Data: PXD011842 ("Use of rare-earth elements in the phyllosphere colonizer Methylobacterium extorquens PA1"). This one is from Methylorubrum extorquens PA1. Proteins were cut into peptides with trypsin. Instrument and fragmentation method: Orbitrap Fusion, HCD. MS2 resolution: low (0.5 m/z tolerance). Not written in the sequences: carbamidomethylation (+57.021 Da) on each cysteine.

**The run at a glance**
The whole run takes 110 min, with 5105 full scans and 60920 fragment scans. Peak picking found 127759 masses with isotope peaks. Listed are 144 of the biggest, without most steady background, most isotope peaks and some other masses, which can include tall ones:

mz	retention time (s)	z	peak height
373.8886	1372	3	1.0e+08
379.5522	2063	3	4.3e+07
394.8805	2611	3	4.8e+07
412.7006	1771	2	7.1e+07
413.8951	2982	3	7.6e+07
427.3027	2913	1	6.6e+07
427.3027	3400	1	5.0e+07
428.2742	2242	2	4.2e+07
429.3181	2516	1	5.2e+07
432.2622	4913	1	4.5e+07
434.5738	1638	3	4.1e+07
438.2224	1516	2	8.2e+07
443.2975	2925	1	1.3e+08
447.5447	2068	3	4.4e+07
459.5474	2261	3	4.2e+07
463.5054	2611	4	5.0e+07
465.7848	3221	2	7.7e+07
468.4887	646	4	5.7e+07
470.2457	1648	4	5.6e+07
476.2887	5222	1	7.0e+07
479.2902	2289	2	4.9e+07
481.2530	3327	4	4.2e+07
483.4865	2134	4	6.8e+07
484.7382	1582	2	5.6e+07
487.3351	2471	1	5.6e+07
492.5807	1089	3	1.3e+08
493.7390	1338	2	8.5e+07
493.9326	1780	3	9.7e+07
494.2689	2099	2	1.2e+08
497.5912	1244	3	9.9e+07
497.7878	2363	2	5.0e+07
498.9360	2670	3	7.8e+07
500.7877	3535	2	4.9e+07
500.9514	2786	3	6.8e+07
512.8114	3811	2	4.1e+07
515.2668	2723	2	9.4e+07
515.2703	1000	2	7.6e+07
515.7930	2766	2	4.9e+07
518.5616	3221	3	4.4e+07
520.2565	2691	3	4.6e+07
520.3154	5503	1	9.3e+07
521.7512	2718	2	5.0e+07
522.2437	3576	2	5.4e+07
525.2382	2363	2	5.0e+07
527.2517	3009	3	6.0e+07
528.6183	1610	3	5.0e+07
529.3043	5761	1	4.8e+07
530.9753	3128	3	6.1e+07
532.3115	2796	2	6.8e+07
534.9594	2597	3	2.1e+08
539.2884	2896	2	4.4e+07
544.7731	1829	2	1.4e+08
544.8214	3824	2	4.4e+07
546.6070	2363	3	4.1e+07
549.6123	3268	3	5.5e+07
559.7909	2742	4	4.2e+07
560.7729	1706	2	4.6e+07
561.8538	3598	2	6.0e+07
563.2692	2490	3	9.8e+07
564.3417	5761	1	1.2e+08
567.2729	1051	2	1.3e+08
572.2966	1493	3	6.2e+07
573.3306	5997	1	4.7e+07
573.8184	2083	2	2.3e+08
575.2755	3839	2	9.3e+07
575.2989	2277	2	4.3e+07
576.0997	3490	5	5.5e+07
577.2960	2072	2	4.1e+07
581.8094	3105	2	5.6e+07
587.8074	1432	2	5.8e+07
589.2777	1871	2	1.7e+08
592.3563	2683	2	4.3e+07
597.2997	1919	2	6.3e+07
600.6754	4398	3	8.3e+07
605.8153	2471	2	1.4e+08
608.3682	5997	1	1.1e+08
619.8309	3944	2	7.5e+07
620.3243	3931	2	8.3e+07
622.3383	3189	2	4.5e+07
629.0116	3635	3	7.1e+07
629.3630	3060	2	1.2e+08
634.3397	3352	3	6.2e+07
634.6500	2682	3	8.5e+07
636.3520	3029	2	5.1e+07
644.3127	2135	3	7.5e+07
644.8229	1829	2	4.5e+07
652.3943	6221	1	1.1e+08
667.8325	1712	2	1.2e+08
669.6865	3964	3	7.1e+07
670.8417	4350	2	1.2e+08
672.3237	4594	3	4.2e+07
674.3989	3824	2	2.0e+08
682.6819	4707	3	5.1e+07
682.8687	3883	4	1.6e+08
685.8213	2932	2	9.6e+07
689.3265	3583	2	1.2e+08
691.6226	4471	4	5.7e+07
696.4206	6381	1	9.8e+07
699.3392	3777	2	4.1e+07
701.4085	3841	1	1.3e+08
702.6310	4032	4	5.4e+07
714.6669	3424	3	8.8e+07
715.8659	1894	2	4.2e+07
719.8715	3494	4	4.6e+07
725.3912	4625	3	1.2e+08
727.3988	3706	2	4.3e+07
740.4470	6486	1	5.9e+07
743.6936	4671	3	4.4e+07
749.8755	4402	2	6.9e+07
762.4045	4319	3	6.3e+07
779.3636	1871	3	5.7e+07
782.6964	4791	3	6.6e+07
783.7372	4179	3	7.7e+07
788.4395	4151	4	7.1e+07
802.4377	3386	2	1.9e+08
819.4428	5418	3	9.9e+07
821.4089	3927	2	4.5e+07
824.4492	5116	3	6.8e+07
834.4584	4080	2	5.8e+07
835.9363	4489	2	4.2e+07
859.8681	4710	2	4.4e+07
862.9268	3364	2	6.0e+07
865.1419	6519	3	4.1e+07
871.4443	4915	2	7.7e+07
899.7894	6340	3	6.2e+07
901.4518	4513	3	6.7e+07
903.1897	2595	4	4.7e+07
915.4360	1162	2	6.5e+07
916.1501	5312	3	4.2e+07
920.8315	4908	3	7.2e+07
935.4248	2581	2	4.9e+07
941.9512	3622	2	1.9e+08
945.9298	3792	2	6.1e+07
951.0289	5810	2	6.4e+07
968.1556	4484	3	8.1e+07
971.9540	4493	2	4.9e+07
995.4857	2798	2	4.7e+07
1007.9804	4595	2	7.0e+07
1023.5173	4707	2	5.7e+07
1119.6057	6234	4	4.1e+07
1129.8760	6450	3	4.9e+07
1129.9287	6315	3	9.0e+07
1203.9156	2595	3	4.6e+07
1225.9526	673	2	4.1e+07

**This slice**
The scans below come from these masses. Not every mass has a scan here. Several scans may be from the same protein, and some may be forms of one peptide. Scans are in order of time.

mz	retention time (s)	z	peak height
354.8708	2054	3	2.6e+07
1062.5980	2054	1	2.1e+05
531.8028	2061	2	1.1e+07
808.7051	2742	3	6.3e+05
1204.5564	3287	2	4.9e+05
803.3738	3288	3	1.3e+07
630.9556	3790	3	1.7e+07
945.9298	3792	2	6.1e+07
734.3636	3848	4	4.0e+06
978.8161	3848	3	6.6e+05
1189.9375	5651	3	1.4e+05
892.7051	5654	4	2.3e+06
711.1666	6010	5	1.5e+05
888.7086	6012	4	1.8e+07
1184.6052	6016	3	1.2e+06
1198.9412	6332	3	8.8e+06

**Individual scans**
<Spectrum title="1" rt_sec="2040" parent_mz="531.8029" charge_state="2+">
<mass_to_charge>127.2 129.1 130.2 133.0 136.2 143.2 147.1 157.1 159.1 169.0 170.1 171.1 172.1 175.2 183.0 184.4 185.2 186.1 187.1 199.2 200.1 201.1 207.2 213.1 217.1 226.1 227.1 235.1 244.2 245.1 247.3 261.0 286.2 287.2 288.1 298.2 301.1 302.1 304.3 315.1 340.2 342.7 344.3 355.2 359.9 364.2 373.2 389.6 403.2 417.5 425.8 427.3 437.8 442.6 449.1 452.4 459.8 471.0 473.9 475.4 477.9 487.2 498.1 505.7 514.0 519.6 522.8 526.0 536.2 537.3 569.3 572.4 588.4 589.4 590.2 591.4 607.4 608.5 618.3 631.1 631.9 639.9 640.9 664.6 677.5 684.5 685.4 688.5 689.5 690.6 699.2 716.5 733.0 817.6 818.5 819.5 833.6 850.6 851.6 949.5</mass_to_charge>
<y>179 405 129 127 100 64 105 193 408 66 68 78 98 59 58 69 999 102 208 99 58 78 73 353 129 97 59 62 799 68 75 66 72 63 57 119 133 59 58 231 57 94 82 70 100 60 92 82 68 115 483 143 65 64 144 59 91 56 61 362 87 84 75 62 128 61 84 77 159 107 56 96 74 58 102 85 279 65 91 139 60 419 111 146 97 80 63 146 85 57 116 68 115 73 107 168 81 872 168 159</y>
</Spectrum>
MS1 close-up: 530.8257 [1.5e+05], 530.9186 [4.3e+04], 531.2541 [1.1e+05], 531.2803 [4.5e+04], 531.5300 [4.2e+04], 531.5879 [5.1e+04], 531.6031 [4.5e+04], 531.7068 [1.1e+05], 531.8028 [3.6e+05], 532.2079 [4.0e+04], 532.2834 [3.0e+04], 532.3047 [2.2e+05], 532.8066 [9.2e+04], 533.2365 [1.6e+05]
Assigned peaks: [(147.1, "y1"), (244.2, "y2"), (373.2, "y3"), (536.2, "y4"), (850.6, "y6"), (425.8, "y6++"), (949.5, "y7"), (475.4, "y7++"), (213.1, "b2"), (819.5, "b6"), (129.1, "y1-H2O"), (226.1, "y2-H2O"), (355.2, "y3-H2O"), (185.2, "a2"), (522.8, "precursor-H2O++"), (136.2, "imm Y"), (159.1, "imm W"), (851.6, "y6 13C")]
Peptide matches:
- IVWKYEPK: confident
From: Putative PQQ-linked dehydrogenase (TK0001_4166, A0A2N9ATZ4, Methylorubrum extorquens)

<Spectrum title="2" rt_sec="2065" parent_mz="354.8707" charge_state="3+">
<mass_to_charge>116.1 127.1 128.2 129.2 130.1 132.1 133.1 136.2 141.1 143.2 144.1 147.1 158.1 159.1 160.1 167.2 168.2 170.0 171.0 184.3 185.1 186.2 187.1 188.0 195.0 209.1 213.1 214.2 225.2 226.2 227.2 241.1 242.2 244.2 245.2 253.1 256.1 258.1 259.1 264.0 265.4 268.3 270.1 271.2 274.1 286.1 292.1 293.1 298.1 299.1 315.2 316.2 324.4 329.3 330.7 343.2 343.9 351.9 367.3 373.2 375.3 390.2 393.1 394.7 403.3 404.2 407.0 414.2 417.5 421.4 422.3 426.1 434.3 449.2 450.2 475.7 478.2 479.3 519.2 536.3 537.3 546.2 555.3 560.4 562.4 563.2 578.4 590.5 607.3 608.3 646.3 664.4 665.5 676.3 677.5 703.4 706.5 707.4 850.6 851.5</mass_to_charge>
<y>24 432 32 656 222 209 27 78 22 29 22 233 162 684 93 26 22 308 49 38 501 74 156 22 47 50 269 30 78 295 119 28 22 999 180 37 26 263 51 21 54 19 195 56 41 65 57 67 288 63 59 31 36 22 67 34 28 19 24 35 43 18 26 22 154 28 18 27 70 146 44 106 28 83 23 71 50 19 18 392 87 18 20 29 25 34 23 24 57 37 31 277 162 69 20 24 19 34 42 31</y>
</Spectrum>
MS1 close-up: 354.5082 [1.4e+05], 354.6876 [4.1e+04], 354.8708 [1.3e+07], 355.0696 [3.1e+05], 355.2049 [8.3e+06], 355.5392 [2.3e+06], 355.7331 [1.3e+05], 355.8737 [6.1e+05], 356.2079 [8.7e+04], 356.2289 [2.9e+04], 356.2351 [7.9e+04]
The same neutral mass as scan 1, in a different charge state and at about the same time. Recurring here: that scan's b2, y1, y2, y3, y4 and y6++.
Assigned peaks: [(147.1, "y1"), (244.2, "y2"), (373.2, "y3"), (187.1, "y3++"), (536.3, "y4"), (664.4, "y5"), (426.1, "y6++"), (213.1, "b2"), (129.2, "y1-H2O"), (226.2, "y2-H2O"), (185.1, "a2"), (159.1, "imm W"), (537.3, "y4 13C")]
Peptide matches:
- IVWKYEPK: confident
From: Putative PQQ-linked dehydrogenase (TK0001_4166, A0A2N9ATZ4, Methylorubrum extorquens)

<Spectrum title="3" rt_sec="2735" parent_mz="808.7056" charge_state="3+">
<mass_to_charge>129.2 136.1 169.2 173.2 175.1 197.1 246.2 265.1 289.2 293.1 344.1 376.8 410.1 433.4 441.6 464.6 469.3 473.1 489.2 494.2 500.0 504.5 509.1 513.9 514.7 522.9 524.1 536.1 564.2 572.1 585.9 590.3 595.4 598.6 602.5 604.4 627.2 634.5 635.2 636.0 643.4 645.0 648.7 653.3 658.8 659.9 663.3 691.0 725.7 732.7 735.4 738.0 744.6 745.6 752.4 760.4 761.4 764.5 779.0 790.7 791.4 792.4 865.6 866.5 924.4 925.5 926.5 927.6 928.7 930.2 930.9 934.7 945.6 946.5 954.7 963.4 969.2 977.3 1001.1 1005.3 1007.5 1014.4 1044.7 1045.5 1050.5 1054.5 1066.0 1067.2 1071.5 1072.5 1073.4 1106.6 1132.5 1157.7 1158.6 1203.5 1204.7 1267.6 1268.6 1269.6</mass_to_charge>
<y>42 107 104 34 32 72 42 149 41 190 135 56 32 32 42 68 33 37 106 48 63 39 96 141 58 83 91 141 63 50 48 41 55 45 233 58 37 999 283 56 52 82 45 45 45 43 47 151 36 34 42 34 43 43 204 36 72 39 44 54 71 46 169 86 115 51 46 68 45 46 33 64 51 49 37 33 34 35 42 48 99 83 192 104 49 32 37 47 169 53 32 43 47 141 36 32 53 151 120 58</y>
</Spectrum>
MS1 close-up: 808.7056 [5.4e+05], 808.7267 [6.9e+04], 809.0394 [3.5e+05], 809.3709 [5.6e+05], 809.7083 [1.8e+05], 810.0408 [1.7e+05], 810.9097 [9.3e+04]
Assigned peaks: [(175.1, "y1"), (289.2, "y2"), (489.2, "y4"), (604.4, "y5"), (764.5, "y6"), (924.4, "y7"), (1071.5, "y8"), (1267.6, "y10"), (634.5, "y10++"), (691.0, "y11++"), (293.1, "b2"), (761.4, "b6"), (945.6, "b8"), (1044.7, "b9"), (522.9, "b9++"), (1157.7, "b10"), (265.1, "a2"), (136.1, "imm Y"), (925.5, "y7 13C"), (1072.5, "y8 13C"), (1158.6, "b10 13C"), (1268.6, "y10 13C")]
Peptide matches:
- YEPKQDPSVIPVM[Oxidation]CCDTVNR: confident
From: Putative PQQ-linked dehydrogenase (TK0001_4166, A0A2N9ATZ4, Methylorubrum extorquens)

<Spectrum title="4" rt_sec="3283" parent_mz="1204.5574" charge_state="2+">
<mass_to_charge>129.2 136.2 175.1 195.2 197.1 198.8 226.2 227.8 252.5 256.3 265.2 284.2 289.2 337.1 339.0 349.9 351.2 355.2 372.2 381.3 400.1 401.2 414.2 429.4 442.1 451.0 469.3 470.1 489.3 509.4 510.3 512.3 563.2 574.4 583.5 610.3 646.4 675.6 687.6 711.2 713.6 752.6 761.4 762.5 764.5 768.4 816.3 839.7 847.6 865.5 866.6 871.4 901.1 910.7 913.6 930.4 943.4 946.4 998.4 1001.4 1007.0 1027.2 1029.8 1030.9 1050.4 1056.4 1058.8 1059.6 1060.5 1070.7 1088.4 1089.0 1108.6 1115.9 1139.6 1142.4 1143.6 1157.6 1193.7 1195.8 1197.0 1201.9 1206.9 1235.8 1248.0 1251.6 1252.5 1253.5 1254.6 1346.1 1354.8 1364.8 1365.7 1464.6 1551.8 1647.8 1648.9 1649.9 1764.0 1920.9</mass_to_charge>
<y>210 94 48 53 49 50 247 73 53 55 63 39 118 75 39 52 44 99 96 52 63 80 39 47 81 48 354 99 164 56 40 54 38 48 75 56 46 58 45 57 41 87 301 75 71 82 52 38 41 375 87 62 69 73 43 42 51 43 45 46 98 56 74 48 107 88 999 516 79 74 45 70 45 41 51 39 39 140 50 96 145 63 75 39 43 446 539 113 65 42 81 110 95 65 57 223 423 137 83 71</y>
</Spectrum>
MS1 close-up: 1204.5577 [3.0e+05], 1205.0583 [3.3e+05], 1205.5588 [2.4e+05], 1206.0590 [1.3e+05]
Against scan 3, this peptide measures about 15.99 Da lighter. The peaks in common include scan 3's b6, b10, y1, y2, y4 and y6. Moved by the same mass: that scan's y10 to 1251.6.
Assigned peaks: [(175.1, "y1"), (289.2, "y2"), (489.3, "y4"), (764.5, "y6"), (1251.6, "y10"), (1364.8, "y11"), (1647.8, "y14"), (1058.8, "y18++"), (646.4, "b5"), (761.4, "b6"), (1157.6, "b10"), (372.2, "b3-H2O"), (1139.6, "b10-H2O"), (265.2, "a2"), (1195.8, "precursor-H2O++"), (762.5, "b6 13C"), (1365.7, "y11 13C")]
Peptide matches:
- YEPKQDPSVIPVMCCDTVNR: confident
From: Putative PQQ-linked dehydrogenase (TK0001_4166, A0A2N9ATZ4, Methylorubrum extorquens)

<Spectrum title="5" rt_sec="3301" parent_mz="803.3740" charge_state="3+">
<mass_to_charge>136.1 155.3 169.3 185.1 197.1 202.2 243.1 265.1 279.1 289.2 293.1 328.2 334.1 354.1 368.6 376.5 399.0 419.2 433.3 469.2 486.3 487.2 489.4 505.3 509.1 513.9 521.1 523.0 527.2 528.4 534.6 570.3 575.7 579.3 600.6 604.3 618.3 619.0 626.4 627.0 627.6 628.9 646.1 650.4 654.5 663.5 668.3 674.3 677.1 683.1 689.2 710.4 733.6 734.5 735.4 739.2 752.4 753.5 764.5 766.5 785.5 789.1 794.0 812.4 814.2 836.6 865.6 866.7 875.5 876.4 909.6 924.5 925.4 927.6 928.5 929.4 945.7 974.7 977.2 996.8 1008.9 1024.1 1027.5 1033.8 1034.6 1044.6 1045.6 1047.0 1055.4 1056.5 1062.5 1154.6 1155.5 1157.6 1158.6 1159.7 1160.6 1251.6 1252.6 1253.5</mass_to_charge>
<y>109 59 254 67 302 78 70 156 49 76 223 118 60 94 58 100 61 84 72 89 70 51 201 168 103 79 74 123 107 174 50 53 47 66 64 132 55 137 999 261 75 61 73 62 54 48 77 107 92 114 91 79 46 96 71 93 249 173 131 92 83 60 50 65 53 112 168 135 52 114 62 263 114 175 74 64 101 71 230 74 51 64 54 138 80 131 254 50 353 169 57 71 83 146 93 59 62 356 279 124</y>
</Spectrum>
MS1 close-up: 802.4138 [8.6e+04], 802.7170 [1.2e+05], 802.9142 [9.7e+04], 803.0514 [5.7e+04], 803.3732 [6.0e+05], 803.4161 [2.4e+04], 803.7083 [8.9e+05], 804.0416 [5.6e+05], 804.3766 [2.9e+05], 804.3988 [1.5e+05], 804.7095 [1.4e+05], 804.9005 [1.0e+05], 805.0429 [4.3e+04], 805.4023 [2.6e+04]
Same neutral mass as scan 4, in a different charge state and at about the same time. Shared peaks include that scan's b10, y2, y4, y6 and y10.
Assigned peaks: [(289.2, "y2"), (489.4, "y4"), (604.3, "y5"), (764.5, "y6"), (924.5, "y7"), (1055.4, "y8"), (528.4, "y8++"), (1154.6, "y9"), (1251.6, "y10"), (626.4, "y10++"), (683.1, "y11++"), (293.1, "b2"), (1044.6, "b9"), (523.0, "b9++"), (1157.6, "b10"), (579.3, "b10++"), (1027.5, "b9-NH3"), (619.0, "b11-H2O++"), (265.1, "a2"), (136.1, "imm Y"), (925.4, "y7 13C"), (1056.5, "y8 13C"), (1158.6, "b10 13C"), (1252.6, "y10 13C")]
Peptide matches:
- YEPKQDPSVIPVMCCDTVNR: confident
From: Putative PQQ-linked dehydrogenase (TK0001_4166, A0A2N9ATZ4, Methylorubrum extorquens)

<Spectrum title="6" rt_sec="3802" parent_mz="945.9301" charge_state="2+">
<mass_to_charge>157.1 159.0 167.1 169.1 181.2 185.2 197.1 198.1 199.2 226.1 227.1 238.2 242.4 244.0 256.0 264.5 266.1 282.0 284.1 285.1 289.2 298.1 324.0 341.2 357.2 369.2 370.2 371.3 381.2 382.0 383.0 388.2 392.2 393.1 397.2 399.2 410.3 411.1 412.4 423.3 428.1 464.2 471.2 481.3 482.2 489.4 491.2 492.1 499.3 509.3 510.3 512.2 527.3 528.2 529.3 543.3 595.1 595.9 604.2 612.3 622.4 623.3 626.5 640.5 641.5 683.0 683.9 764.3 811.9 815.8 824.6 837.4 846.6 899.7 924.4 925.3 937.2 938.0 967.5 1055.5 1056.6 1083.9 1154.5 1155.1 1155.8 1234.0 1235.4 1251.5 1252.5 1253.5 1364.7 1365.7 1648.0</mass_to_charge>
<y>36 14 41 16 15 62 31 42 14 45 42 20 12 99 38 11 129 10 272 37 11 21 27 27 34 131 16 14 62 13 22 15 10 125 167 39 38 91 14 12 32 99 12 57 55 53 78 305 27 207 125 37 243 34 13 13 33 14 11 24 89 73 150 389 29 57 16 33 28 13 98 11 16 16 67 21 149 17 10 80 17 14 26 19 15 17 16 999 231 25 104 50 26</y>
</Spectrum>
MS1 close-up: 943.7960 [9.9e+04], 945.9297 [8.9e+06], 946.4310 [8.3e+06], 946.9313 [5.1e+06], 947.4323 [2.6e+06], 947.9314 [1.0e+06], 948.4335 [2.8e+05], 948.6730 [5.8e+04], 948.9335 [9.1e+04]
Relative to scan 5, this peptide measures about 517.25 Da lighter. Recurring here: scan 5's y4, y6, y7, y8, y9, y10, y10++ and y11++. Shifted by that mass: that scan's b9 to 527.3 (b5 here), b10 to 640.5 (b6 here).
Assigned peaks: [(489.4, "y4"), (764.3, "y6"), (924.4, "y7"), (1055.5, "y8"), (1154.5, "y9"), (1251.5, "y10"), (626.5, "y10++"), (1364.7, "y11"), (683.0, "y11++"), (1648.0, "y14"), (824.6, "y14++"), (244.0, "b2"), (341.2, "b3"), (428.1, "b4"), (527.3, "b5"), (640.5, "b6"), (157.1, "y1-H2O"), (226.1, "b2-H2O"), (324.0, "b3-NH3"), (410.3, "b4-H2O"), (411.1, "b4-NH3"), (509.3, "b5-H2O"), (622.4, "b6-H2O"), (499.3, "a5"), (612.3, "a6"), (937.2, "precursor-H2O++"), (641.5, "b6 13C"), (925.3, "y7 13C"), (1056.6, "y8 13C"), (1252.5, "y10 13C"), (1365.7, "y11 13C")]
Peptide matches:
- QDPSVIPVMCCDTVNR: confident
From: Putative PQQ-linked dehydrogenase (TK0001_4166, A0A2N9ATZ4, Methylorubrum extorquens)

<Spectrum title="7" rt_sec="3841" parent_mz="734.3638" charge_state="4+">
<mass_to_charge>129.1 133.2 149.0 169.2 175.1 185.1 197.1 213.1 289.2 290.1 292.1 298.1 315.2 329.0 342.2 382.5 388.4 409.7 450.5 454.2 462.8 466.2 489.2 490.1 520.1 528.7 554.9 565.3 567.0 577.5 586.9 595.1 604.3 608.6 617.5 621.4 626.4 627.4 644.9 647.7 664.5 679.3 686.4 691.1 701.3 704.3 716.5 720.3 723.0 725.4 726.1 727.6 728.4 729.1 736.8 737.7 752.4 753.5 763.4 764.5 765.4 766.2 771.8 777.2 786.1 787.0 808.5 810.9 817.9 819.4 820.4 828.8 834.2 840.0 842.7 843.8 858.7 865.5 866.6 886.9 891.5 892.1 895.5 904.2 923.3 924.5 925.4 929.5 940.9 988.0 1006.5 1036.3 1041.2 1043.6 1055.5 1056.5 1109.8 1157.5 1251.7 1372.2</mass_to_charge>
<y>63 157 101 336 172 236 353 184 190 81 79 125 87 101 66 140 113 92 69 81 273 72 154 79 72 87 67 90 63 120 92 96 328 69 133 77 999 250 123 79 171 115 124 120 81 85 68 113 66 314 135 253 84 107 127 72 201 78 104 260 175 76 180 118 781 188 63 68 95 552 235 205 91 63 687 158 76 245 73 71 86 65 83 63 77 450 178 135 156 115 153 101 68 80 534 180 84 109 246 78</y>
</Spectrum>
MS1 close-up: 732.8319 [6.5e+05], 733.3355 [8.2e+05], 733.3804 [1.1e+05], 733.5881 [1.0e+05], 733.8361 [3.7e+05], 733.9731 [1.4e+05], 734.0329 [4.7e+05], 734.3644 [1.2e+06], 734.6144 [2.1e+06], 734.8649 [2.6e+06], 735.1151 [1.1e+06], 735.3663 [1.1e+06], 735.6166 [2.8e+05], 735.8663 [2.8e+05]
Relative to scan 4, the neutral mass is about 526.33 Da heavier. Shared peaks include scan 4's y1, y2, y4, y6 and y10.
Assigned peaks: [(175.1, "y1"), (289.2, "y2"), (388.4, "y3"), (489.2, "y4"), (604.3, "y5"), (764.5, "y6"), (924.5, "y7"), (462.8, "y7++"), (1055.5, "y8"), (1251.7, "y10"), (626.4, "y10++"), (213.1, "b2"), (819.4, "b6"), (586.9, "b9++"), (736.8, "b12++"), (786.1, "b13++"), (842.7, "b14++"), (891.5, "b15++"), (940.9, "b16++"), (1006.5, "b17++"), (727.6, "b12-H2O++"), (777.2, "b13-H2O++"), (820.4, "b6 13C"), (925.4, "y7 13C"), (1056.5, "y8 13C")]
Peptide matches:
- IVWKYEPKQDPSVIPVMCCDTVNR: confident
From: Putative PQQ-linked dehydrogenase (TK0001_4166, A0A2N9ATZ4, Methylorubrum extorquens)

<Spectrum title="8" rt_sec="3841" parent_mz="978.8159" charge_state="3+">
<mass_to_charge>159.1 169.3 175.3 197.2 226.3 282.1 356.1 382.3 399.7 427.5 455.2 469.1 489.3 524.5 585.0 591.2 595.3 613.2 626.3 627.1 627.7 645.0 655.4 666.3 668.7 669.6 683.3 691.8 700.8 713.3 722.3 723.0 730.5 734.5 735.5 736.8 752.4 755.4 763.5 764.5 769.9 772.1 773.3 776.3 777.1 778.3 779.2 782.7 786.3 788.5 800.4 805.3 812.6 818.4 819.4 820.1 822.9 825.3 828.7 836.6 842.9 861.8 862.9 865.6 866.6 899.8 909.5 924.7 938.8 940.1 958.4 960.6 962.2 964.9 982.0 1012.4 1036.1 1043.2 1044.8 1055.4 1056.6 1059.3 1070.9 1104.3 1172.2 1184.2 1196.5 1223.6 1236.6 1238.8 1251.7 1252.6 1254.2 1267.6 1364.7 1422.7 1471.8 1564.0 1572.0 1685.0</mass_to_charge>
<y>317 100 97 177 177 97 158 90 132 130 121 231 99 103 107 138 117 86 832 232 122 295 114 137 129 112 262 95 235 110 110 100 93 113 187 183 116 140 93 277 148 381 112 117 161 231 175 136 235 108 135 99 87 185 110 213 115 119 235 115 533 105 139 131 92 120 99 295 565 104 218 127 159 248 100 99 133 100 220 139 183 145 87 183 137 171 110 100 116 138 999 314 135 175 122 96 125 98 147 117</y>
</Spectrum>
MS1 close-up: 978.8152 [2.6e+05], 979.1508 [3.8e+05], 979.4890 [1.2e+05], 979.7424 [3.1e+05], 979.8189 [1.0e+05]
The same neutral mass as scan 7, at another charge and at about the same time. Shared peaks include that scan's b14++, y1, y4, y6, y7, y8, y10 and y10++.
Assigned peaks: [(175.3, "y1"), (489.3, "y4"), (764.5, "y6"), (924.7, "y7"), (1055.4, "y8"), (1251.7, "y10"), (626.3, "y10++"), (1364.7, "y11"), (776.3, "y13++"), (1044.8, "b8"), (1471.8, "b12"), (736.8, "b12++"), (786.3, "b13++"), (842.9, "b14++"), (772.1, "b19-H2O+++"), (159.1, "imm W"), (1252.6, "y10 13C")]
Peptide matches:
- IVWKYEPKQDPSVIPVMCCDTVNR: confident
From: Putative PQQ-linked dehydrogenase (TK0001_4166, A0A2N9ATZ4, Methylorubrum extorquens)

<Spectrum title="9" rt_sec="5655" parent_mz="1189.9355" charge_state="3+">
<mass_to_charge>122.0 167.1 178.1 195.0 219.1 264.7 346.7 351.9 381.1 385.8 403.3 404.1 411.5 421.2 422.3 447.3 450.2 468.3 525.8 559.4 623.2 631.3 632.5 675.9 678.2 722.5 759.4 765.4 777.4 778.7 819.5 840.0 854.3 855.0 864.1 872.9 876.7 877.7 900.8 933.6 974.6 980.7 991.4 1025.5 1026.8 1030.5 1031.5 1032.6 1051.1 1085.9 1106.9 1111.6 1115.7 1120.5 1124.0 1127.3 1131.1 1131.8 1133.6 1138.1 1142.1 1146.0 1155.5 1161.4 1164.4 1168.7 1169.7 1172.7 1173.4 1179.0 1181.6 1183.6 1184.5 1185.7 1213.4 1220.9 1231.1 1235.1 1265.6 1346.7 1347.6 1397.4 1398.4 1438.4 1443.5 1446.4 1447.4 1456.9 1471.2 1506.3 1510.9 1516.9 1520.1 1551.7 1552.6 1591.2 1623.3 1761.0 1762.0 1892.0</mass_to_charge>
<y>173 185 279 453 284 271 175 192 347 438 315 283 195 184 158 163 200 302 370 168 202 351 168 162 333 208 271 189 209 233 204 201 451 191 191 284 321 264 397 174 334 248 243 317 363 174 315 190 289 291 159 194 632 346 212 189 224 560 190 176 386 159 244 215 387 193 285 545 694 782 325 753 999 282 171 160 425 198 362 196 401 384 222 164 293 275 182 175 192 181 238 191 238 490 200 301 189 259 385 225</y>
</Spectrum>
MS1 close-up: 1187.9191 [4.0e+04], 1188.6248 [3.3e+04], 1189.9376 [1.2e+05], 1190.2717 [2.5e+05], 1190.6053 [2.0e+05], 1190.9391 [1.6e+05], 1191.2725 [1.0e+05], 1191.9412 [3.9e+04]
Assigned peaks: [(403.3, "y4"), (631.3, "y6"), (1761.0, "y16"), (1131.1, "y20++"), (1623.3, "y30++"), (195.0, "b2"), (381.1, "b4"), (468.3, "b5"), (678.2, "b7"), (777.4, "b8"), (933.6, "b10"), (854.3, "b16++"), (1026.8, "b19++"), (450.2, "b5-H2O"), (1030.5, "b11-NH3"), (1551.7, "b15-H2O"), (167.1, "a2"), (759.4, "b8-H2O or y14++"), (1516.9, "y14 or b28-H2O++"), (1552.6, "b15-H2O 13C")]
Peptide matches:
- GHEGSPLVVGNIM[Oxidation]YVHTPFPNIVYALDLDQGAK: fairly confident
From: Putative PQQ-linked dehydrogenase (TK0001_4166, A0A2N9ATZ4, Methylorubrum extorquens)

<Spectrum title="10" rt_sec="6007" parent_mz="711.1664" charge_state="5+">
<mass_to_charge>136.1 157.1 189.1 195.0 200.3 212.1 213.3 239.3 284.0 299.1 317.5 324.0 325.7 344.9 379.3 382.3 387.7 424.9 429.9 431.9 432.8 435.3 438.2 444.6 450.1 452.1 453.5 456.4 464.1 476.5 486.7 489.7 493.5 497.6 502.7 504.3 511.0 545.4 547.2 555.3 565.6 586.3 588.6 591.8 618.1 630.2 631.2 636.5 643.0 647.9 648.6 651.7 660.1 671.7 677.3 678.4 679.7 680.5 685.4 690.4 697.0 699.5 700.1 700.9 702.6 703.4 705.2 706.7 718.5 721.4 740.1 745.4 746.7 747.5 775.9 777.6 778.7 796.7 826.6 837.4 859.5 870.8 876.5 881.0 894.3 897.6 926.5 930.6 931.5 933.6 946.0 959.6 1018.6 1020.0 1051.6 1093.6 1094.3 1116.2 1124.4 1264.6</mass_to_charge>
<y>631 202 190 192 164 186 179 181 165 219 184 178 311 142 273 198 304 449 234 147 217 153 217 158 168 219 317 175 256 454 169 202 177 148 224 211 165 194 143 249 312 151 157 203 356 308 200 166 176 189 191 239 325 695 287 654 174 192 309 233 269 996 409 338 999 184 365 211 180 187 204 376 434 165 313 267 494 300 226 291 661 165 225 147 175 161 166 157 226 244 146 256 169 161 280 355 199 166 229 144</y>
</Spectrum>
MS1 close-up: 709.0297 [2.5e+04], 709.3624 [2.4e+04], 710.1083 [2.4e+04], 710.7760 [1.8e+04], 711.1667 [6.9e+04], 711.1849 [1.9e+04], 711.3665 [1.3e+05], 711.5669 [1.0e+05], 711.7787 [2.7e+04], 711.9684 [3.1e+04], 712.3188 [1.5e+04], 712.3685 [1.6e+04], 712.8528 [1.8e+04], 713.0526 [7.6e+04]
Relative to scan 9, this peptide measures about 15.99 Da lighter. Shared peaks include that scan's b7 and b10. Shifted by that mass, divided by the ion's charge: scan 9's b19++ to 1018.6.
Assigned peaks: [(859.5, "y8"), (930.6, "y9"), (1093.6, "y10"), (881.0, "y16++"), (931.5, "y17++"), (700.1, "y19+++"), (678.4, "b7"), (876.5, "b9"), (933.6, "b10"), (1018.6, "b19++"), (1124.4, "b21++"), (777.6, "b8 or b15++"), (136.1, "imm Y")]
Peptide matches:
- GHEGSPLVVGNIMYVHTPFPNIVYALDLDQGAK: confident
From: Putative PQQ-linked dehydrogenase (TK0001_4166, A0A2N9ATZ4, Methylorubrum extorquens)

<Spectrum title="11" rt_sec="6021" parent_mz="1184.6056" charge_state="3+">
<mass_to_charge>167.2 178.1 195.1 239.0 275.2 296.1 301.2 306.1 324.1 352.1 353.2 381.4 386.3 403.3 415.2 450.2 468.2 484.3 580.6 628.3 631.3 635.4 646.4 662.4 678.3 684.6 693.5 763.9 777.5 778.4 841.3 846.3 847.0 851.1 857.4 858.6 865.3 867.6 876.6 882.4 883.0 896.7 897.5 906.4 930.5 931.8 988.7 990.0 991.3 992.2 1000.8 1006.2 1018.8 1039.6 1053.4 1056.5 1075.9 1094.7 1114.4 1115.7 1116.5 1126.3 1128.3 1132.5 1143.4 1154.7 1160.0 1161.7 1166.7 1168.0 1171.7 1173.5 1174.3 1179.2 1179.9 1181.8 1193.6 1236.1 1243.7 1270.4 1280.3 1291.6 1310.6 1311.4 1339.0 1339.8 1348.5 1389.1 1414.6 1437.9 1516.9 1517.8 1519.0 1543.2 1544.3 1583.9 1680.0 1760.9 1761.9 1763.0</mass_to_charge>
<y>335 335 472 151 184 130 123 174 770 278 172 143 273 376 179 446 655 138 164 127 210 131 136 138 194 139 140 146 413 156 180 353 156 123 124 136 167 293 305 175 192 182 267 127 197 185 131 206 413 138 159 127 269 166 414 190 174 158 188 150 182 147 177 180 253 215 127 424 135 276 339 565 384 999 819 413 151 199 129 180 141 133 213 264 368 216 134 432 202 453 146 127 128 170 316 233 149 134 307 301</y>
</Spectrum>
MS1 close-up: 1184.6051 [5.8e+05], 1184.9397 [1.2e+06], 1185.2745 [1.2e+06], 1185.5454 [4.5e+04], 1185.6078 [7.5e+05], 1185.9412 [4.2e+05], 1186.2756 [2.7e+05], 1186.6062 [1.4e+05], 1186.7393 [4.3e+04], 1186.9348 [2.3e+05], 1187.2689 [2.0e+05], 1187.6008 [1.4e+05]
Same neutral mass as scan 10, at another charge and at about the same time. The peaks in common include scan 10's b7, b9, b19++ and y9.
Assigned peaks: [(275.2, "y3"), (403.3, "y4"), (631.3, "y6"), (930.5, "y9"), (1516.9, "y14"), (1760.9, "y16"), (1339.0, "y24++"), (1437.9, "y26++"), (1543.2, "y28++"), (195.1, "b2"), (324.1, "b3"), (468.2, "b5"), (678.3, "b7"), (876.6, "b9"), (1291.6, "b13"), (646.4, "b13++"), (846.3, "b16++"), (896.7, "b17++"), (1018.8, "b19++"), (450.2, "b5-H2O"), (1171.7, "b22-H2O++"), (167.2, "a2"), (296.1, "a3"), (777.5, "b8 or b15++")]
Peptide matches:
- GHEGSPLVVGNIMYVHTPFPNIVYALDLDQGAK: confident
From: Putative PQQ-linked dehydrogenase (TK0001_4166, A0A2N9ATZ4, Methylorubrum extorquens)

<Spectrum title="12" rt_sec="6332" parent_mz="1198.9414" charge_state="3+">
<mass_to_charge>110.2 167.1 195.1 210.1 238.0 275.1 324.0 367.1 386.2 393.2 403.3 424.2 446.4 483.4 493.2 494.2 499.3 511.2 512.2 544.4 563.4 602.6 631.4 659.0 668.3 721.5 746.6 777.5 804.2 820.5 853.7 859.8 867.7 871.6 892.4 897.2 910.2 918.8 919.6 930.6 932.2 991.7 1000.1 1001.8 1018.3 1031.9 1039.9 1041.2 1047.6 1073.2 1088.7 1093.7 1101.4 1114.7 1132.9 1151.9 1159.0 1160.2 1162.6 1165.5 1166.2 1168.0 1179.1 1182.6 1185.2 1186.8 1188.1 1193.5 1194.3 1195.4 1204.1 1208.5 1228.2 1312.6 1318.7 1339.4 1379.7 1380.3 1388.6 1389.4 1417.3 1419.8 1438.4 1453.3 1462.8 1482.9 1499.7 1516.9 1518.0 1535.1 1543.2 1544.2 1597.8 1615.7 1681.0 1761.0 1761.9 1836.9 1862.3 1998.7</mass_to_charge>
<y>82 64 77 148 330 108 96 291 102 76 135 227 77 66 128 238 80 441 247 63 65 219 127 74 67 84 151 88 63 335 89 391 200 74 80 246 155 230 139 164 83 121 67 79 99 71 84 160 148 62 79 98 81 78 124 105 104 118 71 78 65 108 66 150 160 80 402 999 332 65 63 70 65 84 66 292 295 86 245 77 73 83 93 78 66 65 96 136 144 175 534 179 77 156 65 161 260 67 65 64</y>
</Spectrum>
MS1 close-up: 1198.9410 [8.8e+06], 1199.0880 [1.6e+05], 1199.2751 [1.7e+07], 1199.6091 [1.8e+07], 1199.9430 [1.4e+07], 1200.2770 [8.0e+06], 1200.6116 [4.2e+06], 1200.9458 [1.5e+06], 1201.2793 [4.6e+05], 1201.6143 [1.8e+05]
Compared with scan 10, the neutral mass is about 43.01 Da heavier. Recurring here: scan 10's y9 and y10. Shifted by that mass, divided by the ion's charge: scan 10's b7 to 721.5, b19++ to 1039.9.
Assigned peaks: [(275.1, "y3"), (403.3, "y4"), (631.4, "y6"), (930.6, "y9"), (1093.7, "y10"), (1419.8, "y13"), (1516.9, "y14"), (1761.0, "y16"), (1000.1, "y18++"), (1388.6, "y25++"), (1543.2, "y28++"), (238.0, "b2"), (367.1, "b3"), (424.2, "b4"), (511.2, "b5"), (721.5, "b7"), (820.5, "b8"), (602.6, "b12++"), (867.7, "b16++"), (1039.9, "b19++"), (1088.7, "b20++"), (1482.9, "b27++"), (386.2, "y4-NH3"), (493.2, "b5-H2O"), (210.1, "a2"), (110.2, "imm H"), (1518.0, "y14 13C")]
Peptide matches:
- [Carbamyl]-GHEGSPLVVGNIMYVHTPFPNIVYALDLDQGAK: leaning
From: Putative PQQ-linked dehydrogenase (TK0001_4166, A0A2N9ATZ4, Methylorubrum extorquens), if the peptide is right

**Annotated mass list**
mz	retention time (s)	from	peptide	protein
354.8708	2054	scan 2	IVWKYEPK	Putative PQQ-linked dehydrogenase (A0A2N9ATZ4)
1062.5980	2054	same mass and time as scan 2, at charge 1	IVWKYEPK	Putative PQQ-linked dehydrogenase (A0A2N9ATZ4)
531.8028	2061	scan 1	IVWKYEPK	Putative PQQ-linked dehydrogenase (A0A2N9ATZ4)
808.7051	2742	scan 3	YEPKQDPSVIPVM[Oxidation]CCDTVNR	Putative PQQ-linked dehydrogenase (A0A2N9ATZ4)
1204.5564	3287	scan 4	YEPKQDPSVIPVMCCDTVNR	Putative PQQ-linked dehydrogenase (A0A2N9ATZ4)
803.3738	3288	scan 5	YEPKQDPSVIPVMCCDTVNR	Putative PQQ-linked dehydrogenase (A0A2N9ATZ4)
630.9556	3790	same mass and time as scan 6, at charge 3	QDPSVIPVMCCDTVNR	Putative PQQ-linked dehydrogenase (A0A2N9ATZ4)
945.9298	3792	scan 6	QDPSVIPVMCCDTVNR	Putative PQQ-linked dehydrogenase (A0A2N9ATZ4)
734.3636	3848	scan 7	IVWKYEPKQDPSVIPVMCCDTVNR	Putative PQQ-linked dehydrogenase (A0A2N9ATZ4)
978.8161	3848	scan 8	IVWKYEPKQDPSVIPVMCCDTVNR	Putative PQQ-linked dehydrogenase (A0A2N9ATZ4)
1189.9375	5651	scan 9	GHEGSPLVVGNIM[Oxidation]YVHTPFPNIVYALDLDQGAK	Putative PQQ-linked dehydrogenase (A0A2N9ATZ4)
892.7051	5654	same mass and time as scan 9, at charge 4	GHEGSPLVVGNIM[Oxidation]YVHTPFPNIVYALDLDQGAK	Putative PQQ-linked dehydrogenase (A0A2N9ATZ4)
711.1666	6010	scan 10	GHEGSPLVVGNIMYVHTPFPNIVYALDLDQGAK	Putative PQQ-linked dehydrogenase (A0A2N9ATZ4)
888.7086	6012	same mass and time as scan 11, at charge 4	GHEGSPLVVGNIMYVHTPFPNIVYALDLDQGAK	Putative PQQ-linked dehydrogenase (A0A2N9ATZ4)
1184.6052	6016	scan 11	GHEGSPLVVGNIMYVHTPFPNIVYALDLDQGAK	Putative PQQ-linked dehydrogenase (A0A2N9ATZ4)
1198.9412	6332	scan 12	[Carbamyl]-GHEGSPLVVGNIMYVHTPFPNIVYALDLDQGAK (uncertain)	Putative PQQ-linked dehydrogenase (A0A2N9ATZ4), if the peptide is right

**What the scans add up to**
- Scans 1, 2, 3, 4, 5, 6, 7, 8, 9, 10 and 11: 5 peptides of Putative PQQ-linked dehydrogenase (TK0001_4166, A0A2N9ATZ4, Methylorubrum extorquens). These scans cover residues 79-135 of its 606 residues. Scan 12 may belong here too.